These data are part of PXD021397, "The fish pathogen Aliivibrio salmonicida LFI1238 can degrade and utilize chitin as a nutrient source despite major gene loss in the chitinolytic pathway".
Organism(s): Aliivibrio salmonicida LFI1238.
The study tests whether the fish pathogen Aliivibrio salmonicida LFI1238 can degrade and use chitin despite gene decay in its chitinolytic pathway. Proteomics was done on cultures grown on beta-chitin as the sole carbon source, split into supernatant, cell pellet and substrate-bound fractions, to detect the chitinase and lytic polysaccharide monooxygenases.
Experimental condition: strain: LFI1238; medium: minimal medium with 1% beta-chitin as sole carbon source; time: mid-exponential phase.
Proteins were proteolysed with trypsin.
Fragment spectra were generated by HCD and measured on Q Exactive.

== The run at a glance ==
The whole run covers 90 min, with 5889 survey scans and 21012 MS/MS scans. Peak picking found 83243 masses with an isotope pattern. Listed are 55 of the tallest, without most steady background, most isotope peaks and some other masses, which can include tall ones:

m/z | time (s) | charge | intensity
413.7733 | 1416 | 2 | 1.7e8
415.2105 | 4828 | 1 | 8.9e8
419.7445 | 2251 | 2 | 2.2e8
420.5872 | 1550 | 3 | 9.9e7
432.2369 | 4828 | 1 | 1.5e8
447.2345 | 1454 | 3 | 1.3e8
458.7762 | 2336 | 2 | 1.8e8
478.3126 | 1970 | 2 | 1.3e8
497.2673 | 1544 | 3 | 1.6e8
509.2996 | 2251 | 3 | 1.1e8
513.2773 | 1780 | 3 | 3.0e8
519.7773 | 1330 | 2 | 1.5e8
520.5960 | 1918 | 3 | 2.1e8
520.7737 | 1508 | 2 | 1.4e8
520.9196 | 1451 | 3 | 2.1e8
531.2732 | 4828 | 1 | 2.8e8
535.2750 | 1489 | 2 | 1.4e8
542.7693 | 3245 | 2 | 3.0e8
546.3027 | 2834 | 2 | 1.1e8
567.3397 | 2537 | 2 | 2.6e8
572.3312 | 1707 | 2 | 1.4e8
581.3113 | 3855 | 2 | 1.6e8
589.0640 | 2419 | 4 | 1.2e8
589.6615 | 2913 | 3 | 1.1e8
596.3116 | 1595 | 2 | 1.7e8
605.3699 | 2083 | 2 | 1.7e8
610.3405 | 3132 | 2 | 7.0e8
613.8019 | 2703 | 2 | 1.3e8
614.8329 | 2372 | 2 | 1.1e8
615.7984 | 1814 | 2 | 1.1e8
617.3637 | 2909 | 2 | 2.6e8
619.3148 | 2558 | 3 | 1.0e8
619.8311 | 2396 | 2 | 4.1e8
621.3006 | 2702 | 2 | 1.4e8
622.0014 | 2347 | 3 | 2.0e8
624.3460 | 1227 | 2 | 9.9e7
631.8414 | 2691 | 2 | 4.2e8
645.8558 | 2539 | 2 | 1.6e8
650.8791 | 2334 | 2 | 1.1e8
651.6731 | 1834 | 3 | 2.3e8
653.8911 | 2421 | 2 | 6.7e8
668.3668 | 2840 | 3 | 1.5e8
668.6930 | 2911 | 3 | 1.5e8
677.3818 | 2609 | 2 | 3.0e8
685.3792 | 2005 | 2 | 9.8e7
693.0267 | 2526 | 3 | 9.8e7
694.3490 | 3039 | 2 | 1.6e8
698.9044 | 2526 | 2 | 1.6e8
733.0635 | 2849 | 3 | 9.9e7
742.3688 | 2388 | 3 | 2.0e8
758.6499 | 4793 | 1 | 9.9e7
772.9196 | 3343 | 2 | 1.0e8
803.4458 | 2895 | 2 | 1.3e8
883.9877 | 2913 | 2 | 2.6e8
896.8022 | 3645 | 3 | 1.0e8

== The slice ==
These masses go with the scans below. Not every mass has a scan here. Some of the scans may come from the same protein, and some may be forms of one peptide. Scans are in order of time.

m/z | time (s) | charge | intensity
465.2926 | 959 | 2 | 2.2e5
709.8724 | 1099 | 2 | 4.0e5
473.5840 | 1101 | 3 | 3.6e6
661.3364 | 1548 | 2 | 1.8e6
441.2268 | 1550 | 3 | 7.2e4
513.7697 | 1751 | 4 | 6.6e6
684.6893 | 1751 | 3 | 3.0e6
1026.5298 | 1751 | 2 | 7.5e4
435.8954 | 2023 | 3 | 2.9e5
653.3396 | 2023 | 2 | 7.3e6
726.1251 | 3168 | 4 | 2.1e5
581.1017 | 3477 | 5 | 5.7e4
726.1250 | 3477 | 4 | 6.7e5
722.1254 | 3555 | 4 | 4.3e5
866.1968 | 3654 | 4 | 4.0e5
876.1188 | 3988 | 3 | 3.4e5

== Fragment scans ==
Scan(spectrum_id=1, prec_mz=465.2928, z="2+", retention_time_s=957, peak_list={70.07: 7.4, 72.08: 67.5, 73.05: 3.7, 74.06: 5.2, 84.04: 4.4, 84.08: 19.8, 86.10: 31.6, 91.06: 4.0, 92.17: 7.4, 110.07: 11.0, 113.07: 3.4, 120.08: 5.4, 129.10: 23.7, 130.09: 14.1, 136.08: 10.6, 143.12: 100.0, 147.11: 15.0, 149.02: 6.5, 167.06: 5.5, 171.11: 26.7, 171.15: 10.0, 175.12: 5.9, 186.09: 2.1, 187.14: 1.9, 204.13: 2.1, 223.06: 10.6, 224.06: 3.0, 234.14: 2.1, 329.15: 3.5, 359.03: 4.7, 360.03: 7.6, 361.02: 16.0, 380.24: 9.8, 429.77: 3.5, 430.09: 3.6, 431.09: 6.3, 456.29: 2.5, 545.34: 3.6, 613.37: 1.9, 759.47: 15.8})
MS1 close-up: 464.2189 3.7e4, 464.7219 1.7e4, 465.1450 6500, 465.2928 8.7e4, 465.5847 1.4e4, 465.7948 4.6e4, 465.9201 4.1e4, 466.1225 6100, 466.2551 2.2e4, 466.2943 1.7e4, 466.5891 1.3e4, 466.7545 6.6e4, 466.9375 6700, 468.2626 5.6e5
Interpreted peaks:
y1 +K 147.11
y4 +RIE 545.34
y6 +TI 759.47
y6++ 380.24
y7++ +V 429.77
b2 +AV 171.11
y1-H2O 129.10
y1-NH3 130.09
a2 143.12
parent-H2O++ 456.29
imm(V) 72.08
imm(T) 74.06
imm(E-H2O) 84.04
imm(K-NH3) 84.08
imm(L/I) 86.10
Peptide: AVTIRIEK
ID confidence: confident, 99%
From: Histidinol dehydrogenase (hisD, B6EJ88)

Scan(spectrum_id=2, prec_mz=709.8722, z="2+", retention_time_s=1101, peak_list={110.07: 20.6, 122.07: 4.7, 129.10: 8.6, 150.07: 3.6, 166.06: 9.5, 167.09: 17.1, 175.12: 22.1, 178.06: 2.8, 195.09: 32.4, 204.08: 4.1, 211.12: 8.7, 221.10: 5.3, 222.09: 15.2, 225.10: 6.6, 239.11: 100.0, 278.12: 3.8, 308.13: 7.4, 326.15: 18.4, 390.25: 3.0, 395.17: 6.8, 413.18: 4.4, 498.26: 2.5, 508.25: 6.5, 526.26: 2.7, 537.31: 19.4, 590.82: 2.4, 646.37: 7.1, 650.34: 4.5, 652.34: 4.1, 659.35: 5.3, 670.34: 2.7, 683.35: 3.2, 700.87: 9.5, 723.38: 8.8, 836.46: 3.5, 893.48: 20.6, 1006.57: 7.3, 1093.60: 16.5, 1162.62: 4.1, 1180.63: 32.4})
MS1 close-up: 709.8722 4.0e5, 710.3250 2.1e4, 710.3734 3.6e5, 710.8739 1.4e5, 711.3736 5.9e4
Interpreted peaks:
y1 +R 175.12
y3 +SK 390.25
y4 +F 537.31
y5 +D 652.34
y6 +A 723.38
y7 +L 836.46
y8 +G 893.48
y9 +L 1006.57
y10 +S 1093.60
y11 +S 1180.63
y11++ 590.82
y12++ +H 659.35
b2 +TH 239.11
b3 +S 326.15
b4 +S 413.18
b5 +L 526.26
y11-H2O 1162.62
y12-H2O++ 650.34
b2-H2O 221.10
b3-H2O 308.13
b4-H2O 395.17
b5-H2O 508.25
a2 211.12
a5 498.26
parent-H2O++ 700.87
internal HS 225.10
imm(H) 110.07
Peptide: THSSLGLADFSKR
ID confidence: confident, 99%
From: Histidinol dehydrogenase (hisD, B6EJ88)

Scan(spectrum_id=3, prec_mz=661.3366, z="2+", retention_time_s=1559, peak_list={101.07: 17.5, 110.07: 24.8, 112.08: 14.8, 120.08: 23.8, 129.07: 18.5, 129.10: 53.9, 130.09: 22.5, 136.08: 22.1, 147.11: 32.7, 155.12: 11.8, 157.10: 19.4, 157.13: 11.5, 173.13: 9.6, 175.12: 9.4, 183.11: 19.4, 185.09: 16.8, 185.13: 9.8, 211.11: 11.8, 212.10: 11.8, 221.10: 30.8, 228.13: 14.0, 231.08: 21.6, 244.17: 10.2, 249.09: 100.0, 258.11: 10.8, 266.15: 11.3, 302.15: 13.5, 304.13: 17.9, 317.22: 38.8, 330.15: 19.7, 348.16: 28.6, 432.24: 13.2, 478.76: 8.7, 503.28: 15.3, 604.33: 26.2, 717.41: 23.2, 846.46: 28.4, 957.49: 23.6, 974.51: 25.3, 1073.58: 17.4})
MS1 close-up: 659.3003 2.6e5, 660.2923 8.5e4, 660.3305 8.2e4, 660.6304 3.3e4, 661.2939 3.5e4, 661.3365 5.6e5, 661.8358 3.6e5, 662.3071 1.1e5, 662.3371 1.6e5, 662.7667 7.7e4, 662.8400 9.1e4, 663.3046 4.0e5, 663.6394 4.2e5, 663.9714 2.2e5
Interpreted peaks:
y1 +K 147.11
y3 +GL 317.22
y4 +D 432.24
y5 +A 503.28
y6 +T 604.33
y7 +L 717.41
y8 +E 846.46
y9 +Q 974.51
y10 +V 1073.58
b2 +M[Oxidation]T 249.09
b3 +V 348.16
y1-H2O 129.10
y1-NH3 130.09
y9-NH3 957.49
y9-H2O++ 478.76
b2-CH4SO 185.09
b2-H2O 231.08
b3-H2O 330.15
a2 221.10
internal VQ 228.13
internal QE 258.11
imm(Q) 101.07
Peptide: M[Oxidation]TVQELTADGLK
ID confidence: confident, 99%
From: Histidinol dehydrogenase (hisD, B6EJ88)

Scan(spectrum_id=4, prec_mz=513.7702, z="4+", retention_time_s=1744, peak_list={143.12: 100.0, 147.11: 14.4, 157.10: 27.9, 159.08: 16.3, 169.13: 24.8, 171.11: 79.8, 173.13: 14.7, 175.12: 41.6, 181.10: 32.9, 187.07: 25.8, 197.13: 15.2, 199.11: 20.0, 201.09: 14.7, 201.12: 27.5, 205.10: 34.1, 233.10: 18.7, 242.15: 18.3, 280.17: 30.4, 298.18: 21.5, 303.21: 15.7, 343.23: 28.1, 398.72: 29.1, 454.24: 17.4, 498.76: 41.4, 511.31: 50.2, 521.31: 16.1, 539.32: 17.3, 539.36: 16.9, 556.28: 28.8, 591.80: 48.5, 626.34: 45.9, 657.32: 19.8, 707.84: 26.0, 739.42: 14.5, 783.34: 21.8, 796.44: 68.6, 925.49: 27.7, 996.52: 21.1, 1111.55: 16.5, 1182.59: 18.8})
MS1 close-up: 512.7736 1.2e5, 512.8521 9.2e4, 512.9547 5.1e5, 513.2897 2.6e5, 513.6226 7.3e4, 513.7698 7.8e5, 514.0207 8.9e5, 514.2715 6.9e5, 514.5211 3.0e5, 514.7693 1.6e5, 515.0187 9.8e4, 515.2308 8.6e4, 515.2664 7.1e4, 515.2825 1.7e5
Interpreted peaks:
y1 +R 175.12
y2 +K 303.21
y4 +AH 511.31
y5 +D 626.34
y7 +GL 796.44
y7++ 398.72
y8 +E 925.49
y9 +A 996.52
y9++ 498.76
y10 +D 1111.55
y10++ 556.28
y11 +A 1182.59
y11++ 591.80
y12++ +M 657.32
y13++ +T 707.84
b2 +GL 171.11
b3 +A 242.15
b6 +PTV 539.32
y8-H2O++ 454.24
b6-H2O 521.31
a2 143.12
internal AD-CO 159.08
internal TV-CO 173.13
internal PT-H2O 181.10
internal AD 187.07
internal PT 199.11
internal AE 201.09
internal TV 201.12
internal TM-CO 205.10
internal TM 233.10
internal PTV-H2O 280.17
internal PTV 298.18
Peptide: GLAPTVVTMADAEGLDAHKR
ID confidence: confident, 99%
From: Histidinol dehydrogenase (hisD, B6EJ88)

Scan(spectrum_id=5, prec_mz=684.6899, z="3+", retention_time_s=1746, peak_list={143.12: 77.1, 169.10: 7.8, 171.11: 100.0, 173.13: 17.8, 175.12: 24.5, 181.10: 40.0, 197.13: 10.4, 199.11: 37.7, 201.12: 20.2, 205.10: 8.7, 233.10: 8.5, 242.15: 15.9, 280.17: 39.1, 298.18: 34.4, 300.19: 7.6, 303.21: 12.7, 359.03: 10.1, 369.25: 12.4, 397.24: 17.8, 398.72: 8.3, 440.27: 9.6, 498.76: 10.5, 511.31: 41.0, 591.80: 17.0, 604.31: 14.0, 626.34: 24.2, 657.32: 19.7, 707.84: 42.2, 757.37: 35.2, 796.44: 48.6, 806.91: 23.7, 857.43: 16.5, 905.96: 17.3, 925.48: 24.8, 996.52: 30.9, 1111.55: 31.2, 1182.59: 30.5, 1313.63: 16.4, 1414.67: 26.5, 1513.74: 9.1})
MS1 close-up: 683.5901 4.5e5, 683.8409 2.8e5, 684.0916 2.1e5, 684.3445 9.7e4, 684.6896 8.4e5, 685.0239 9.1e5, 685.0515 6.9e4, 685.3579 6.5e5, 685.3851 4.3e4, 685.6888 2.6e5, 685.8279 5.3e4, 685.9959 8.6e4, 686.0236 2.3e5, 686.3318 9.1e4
The same neutral mass as scan 4, in a different charge state and at about the same time. Recurring here: that scan's y8, y9, y9++, y10, y11, y11++, y12++ and y13++.
Interpreted peaks:
y1 +R 175.12
y2 +K 303.21
y3 +H 440.27
y4 +A 511.31
y5 +D 626.34
y7 +GL 796.44
y7++ 398.72
y8 +E 925.48
y9 +A 996.52
y9++ 498.76
y10 +D 1111.55
y11 +A 1182.59
y11++ 591.80
y12++ +M 657.32
y13 +T 1414.67
y13++ 707.84
y14 +V 1513.74
y14++ 757.37
y15++ +V 806.91
y16++ +T 857.43
y17++ +P 905.96
y17+++ 604.31
b2 +GL 171.11
b3 +A 242.15
a2 143.12
internal AP 169.10
internal TV-CO 173.13
internal PT-H2O 181.10
internal PT 199.11
internal TV 201.12
internal TM-CO 205.10
internal TM 233.10
internal PTV-H2O 280.17
internal PTV 298.18
internal TVV 300.19
internal PTVV 397.24
Peptide: GLAPTVVTMADAEGLDAHKR
ID confidence: confident, 99%
From: Histidinol dehydrogenase (hisD, B6EJ88)

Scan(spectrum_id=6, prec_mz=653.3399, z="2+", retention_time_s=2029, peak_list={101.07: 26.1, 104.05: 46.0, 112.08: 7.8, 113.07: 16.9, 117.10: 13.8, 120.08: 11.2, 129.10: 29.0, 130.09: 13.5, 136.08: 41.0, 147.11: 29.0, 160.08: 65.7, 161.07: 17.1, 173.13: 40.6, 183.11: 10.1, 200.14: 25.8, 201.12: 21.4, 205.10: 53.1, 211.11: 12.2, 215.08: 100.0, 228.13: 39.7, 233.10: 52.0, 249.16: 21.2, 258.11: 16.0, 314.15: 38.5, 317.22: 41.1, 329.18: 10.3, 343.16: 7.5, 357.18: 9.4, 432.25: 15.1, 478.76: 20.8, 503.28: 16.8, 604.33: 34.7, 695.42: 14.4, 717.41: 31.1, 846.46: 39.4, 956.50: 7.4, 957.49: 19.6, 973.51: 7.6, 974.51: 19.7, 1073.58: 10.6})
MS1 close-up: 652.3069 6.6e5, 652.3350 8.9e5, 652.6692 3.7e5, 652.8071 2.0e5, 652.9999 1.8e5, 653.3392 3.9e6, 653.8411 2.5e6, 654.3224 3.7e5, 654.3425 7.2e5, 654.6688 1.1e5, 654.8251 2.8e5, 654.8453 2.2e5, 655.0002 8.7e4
Relative to scan 3, this peptide measures about 15.99 Da lighter. The peaks in common include that scan's y3, y4, y5, y6, y7, y8, y9 and y10. Moved by the same mass: that scan's b2 to 233.10.
Interpreted peaks:
y1 +K 147.11
y3 +GL 317.22
y4 +D 432.25
y5 +A 503.28
y6 +T 604.33
y7 +L 717.41
y8 +E 846.46
y9 +Q 974.51
y10 +V 1073.58
b2 +MT 233.10
y1-H2O 129.10
y1-NH3 130.09
y9-H2O 956.50
y9-NH3 957.49
y9-H2O++ 478.76
b2-H2O 215.08
b3-H2O 314.15
a2 205.10
internal TV-CO 173.13
internal TV-H2O 183.11
internal VQ-CO 200.14
internal TV 201.12
internal VQ 228.13
internal QE 258.11
internal TVQ 329.18
internal VQE 357.18
imm(Q) 101.07
imm(M) 104.05
Peptide: MTVQELTADGLK
ID confidence: confident, 99%
From: Histidinol dehydrogenase (hisD, B6EJ88)

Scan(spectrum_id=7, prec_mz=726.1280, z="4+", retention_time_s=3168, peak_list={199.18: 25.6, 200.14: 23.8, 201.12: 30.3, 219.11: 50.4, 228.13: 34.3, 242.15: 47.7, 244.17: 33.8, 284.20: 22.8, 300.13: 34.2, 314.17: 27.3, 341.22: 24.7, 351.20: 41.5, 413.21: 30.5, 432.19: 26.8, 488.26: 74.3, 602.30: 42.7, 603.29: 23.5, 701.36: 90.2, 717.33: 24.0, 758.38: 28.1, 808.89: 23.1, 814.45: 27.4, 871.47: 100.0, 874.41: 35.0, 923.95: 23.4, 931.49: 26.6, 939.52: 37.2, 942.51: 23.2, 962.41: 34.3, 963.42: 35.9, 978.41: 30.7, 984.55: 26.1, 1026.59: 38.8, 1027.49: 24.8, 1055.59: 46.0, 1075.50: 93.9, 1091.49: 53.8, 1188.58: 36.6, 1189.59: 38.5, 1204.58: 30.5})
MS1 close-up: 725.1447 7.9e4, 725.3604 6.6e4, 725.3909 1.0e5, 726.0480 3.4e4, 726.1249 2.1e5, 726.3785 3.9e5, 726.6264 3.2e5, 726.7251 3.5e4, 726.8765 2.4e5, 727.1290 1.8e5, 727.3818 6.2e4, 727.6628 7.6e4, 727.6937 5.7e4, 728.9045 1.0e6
Interpreted peaks:
y3 +GFK 351.20
y4 +H 488.26
y5 +D 603.29
y6 +N 717.33
y8 +NM[Oxidation] 978.41
y9 +L 1091.49
y10 +I 1204.58
y14++ 808.89
y15++ +M 874.41
y16++ +V 923.95
b4 432.19
b6 +IG 602.30
b7 +V 701.36
b8 +I 814.45
b9 +G 871.47
b10 +L 984.55
b11 +A 1055.59
y9-CH4SO 1027.49
internal NL-CO 200.14
internal NL 228.13
internal GLA 242.15
internal IGL 284.20
internal GQN 300.13
internal NLI 341.22
internal GQNL 413.21
Peptide: MKGDIGVIGLAVMGQNLILNM[Oxidation]NDHGFK
ID confidence: likely, 80%
Other candidates: MKGDIGVIGLAVM[Oxidation]GQNLILNMNDHGFK (unlikely, 20%)
From: 6-phosphogluconate dehydrogenase, decarboxylating (gnd, B6ERV5)

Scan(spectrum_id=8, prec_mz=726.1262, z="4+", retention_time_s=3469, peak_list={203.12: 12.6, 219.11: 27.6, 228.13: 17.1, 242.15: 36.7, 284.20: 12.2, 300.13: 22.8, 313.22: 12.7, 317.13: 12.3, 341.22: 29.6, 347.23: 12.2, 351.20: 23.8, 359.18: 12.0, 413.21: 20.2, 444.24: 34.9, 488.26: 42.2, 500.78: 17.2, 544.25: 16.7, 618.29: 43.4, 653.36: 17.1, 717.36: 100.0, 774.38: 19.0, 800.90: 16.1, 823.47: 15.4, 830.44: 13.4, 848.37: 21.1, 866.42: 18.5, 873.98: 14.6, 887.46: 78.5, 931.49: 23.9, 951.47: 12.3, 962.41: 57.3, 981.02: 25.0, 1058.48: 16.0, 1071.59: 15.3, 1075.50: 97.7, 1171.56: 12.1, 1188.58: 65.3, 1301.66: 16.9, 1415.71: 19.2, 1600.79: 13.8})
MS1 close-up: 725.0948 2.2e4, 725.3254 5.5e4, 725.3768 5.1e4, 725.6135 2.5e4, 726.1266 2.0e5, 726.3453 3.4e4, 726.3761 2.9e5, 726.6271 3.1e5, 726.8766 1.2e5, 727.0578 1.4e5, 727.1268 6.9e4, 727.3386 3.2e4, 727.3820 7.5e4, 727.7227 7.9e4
Interpreted peaks:
y3 +GFK 351.20
y4 +H 488.26
y7 +MND 848.37
y8 +N 962.41
y9 +L 1075.50
y10 +I 1188.58
y11 +L 1301.66
y12 +N 1415.71
y15++ +MGQ 866.42
y17++ +AV 951.47
b6 618.29
b7 +V 717.36
b7++ 359.18
b8 +I 830.44
b9 +G 887.46
b9++ 444.24
b10++ +L 500.78
b11 +A 1071.59
y9-NH3 1058.48
y10-NH3 1171.56
b7-CH4SO 653.36
b9-CH4SO 823.47
internal NL 228.13
internal GLA 242.15
internal IGL 284.20
internal GQN 300.13
internal MGQ 317.13
internal NLI 341.22
internal GQNL 413.21
Peptide: M[Oxidation]KGDIGVIGLAVMGQNLILNMNDHGFK
ID confidence: confident, 99%
From: 6-phosphogluconate dehydrogenase, decarboxylating (gnd, B6ERV5)

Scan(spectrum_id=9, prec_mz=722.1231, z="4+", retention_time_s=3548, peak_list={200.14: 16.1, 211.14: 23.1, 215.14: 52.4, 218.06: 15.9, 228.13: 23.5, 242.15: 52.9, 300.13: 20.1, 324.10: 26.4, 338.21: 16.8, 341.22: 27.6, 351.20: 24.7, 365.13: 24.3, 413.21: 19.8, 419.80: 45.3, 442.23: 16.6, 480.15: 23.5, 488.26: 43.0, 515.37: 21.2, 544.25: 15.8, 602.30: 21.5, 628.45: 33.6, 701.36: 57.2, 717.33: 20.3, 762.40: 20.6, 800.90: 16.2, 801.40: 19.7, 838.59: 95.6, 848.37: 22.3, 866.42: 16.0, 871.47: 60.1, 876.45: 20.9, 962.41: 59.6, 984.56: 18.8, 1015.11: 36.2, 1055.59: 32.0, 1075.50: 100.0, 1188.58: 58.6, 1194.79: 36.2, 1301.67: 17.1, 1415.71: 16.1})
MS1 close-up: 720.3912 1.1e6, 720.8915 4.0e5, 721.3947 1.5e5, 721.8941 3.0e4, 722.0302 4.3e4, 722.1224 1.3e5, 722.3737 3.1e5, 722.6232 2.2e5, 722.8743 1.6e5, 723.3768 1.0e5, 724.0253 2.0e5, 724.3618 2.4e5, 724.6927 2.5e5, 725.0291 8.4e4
Relative to scan 8, the neutral mass is about 16.01 Da lighter. Shared peaks include that scan's y4, y7, y8, y9, y10, y11, y12 and y15++. Moved by the same mass: that scan's b7 to 701.36, b9 to 871.47, b11 to 1055.59.
Interpreted peaks:
y3 +GFK 351.20
y4 +H 488.26
y6 +ND 717.33
y7 +M 848.37
y8 +N 962.41
y9 +L 1075.50
y10 +I 1188.58
y11 +L 1301.67
y12 +N 1415.71
y14++ +GQ 800.90
y15++ +M 866.42
b6 602.30
b7 +V 701.36
b9 +IG 871.47
b10 +L 984.56
b11 +A 1055.59
internal NL-CO 200.14
internal NL 228.13
internal GLA 242.15
internal GQN 300.13
internal NLI 341.22
internal GQNL 413.21
y14++ M+1 801.40
Peptide: MKGDIGVIGLAVMGQNLILNMNDHGFK
ID confidence: confident, 99%
From: 6-phosphogluconate dehydrogenase, decarboxylating (gnd, B6ERV5)

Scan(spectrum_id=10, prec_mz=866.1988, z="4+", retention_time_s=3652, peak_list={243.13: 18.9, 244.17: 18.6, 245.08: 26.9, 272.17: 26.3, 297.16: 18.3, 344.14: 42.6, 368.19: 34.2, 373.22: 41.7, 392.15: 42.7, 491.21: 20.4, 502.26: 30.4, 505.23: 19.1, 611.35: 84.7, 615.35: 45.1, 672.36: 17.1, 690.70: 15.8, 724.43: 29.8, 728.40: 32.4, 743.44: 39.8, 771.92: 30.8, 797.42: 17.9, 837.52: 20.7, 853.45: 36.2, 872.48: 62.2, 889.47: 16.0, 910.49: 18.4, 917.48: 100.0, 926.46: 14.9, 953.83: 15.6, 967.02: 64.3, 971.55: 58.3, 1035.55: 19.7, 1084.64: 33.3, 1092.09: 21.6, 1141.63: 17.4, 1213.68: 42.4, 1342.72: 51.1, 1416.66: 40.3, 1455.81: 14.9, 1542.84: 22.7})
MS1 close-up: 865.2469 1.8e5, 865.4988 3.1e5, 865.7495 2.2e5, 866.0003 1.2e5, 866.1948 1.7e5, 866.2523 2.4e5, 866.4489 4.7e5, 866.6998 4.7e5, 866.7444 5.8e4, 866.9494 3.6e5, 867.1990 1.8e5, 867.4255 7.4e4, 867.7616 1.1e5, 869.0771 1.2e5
Interpreted peaks:
y2 +PR 272.17
y3 +T 373.22
y4 +E 502.26
y5 +L 615.35
y6 +K 743.44
y7 +E 872.48
y8 +V 971.55
y9 +L 1084.64
y10 +E 1213.68
y11 +E 1342.72
y12 +L 1455.81
y12++ 728.40
y13 +S 1542.84
y13++ 771.92
y14++ +Y 853.45
y16++ +GA 917.48
y17++ +V 967.02
y25+++ 910.49
b3 +VDE 344.14
b4 +F 491.21
b13 1416.66
internal LE 243.13
internal DE 245.08
internal DEF 392.15
internal DEFL 505.23
Peptide: VDEFLEGPAKDTNIVGAYSLEELVEKLETPR
ID confidence: confident, 99%
From: 6-phosphogluconate dehydrogenase, decarboxylating (gnd, B6ERV5)

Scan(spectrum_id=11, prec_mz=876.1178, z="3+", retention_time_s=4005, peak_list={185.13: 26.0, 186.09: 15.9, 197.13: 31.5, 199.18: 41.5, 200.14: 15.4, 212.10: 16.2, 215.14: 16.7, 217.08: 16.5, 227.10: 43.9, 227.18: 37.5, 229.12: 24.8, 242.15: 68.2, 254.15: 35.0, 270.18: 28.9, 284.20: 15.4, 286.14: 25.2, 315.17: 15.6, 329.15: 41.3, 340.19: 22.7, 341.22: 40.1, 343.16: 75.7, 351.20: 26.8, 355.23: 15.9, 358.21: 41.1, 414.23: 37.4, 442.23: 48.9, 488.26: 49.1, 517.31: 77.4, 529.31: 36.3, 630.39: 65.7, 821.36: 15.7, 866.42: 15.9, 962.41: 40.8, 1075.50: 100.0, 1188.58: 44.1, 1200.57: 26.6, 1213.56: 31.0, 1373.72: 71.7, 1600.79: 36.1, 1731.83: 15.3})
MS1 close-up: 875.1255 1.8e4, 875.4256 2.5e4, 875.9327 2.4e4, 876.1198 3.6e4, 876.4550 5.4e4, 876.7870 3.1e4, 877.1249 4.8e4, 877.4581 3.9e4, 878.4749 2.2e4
Compared with scan 9, this peptide measures about 259.13 Da lighter. The peaks in common include that scan's y3, y4, y8, y9, y10 and y15++. Shifted by that mass: scan 9's b6 to 343.16 (b4 here), b7 to 442.23 (b5 here).
Interpreted peaks:
y3 +GFK 351.20
y4 +H 488.26
y8 962.41
y9 +L 1075.50
y10 +I 1188.58
y14 1600.79
y15 +M 1731.83
y15++ 866.42
b3 +GDI 286.14
b4 +G 343.16
b5 +V 442.23
a4 315.17
a5 414.23
internal GLA 242.15
internal IGV 270.18
internal IGL 284.20
internal NLI 341.22
internal IGLA 355.23
Peptide: GDIGVIGLAVMGQNLILNMNDHGFK
ID confidence: probable, 90%
From: 6-phosphogluconate dehydrogenase, decarboxylating (gnd, B6ERV5)

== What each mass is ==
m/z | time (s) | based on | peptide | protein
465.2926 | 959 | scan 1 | AVTIRIEK | hisD
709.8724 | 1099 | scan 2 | THSSLGLADFSKR | hisD
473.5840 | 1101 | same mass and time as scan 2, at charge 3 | THSSLGLADFSKR | hisD
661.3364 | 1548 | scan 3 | M[Oxidation]TVQELTADGLK | hisD
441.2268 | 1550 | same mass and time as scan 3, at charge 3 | M[Oxidation]TVQELTADGLK | hisD
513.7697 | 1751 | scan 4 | GLAPTVVTMADAEGLDAHKR | hisD
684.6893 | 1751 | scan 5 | GLAPTVVTMADAEGLDAHKR | hisD
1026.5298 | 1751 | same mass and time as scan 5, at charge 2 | GLAPTVVTMADAEGLDAHKR | hisD
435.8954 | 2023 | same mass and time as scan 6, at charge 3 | MTVQELTADGLK | hisD
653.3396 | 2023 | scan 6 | MTVQELTADGLK | hisD
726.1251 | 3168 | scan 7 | MKGDIGVIGLAVMGQNLILNM[Oxidation]NDHGFK (site uncertain) | gnd
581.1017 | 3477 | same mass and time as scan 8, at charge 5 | M[Oxidation]KGDIGVIGLAVMGQNLILNMNDHGFK | gnd
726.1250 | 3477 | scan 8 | M[Oxidation]KGDIGVIGLAVMGQNLILNMNDHGFK | gnd
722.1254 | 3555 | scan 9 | MKGDIGVIGLAVMGQNLILNMNDHGFK | gnd
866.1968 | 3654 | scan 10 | VDEFLEGPAKDTNIVGAYSLEELVEKLETPR | gnd
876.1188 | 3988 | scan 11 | GDIGVIGLAVMGQNLILNMNDHGFK | gnd

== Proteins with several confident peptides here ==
- Scans 1, 2, 3, 4, 5 and 6: 4 peptides of Histidinol dehydrogenase (hisD, B6EJ88). These scans cover residues 374-426 of its 431 residues.
- Scans 7, 8, 9, 10 and 11: 3 peptides of 6-phosphogluconate dehydrogenase, decarboxylating (gnd, B6ERV5). These scans cover residues 1-27 and 38-68 of its 482 residues.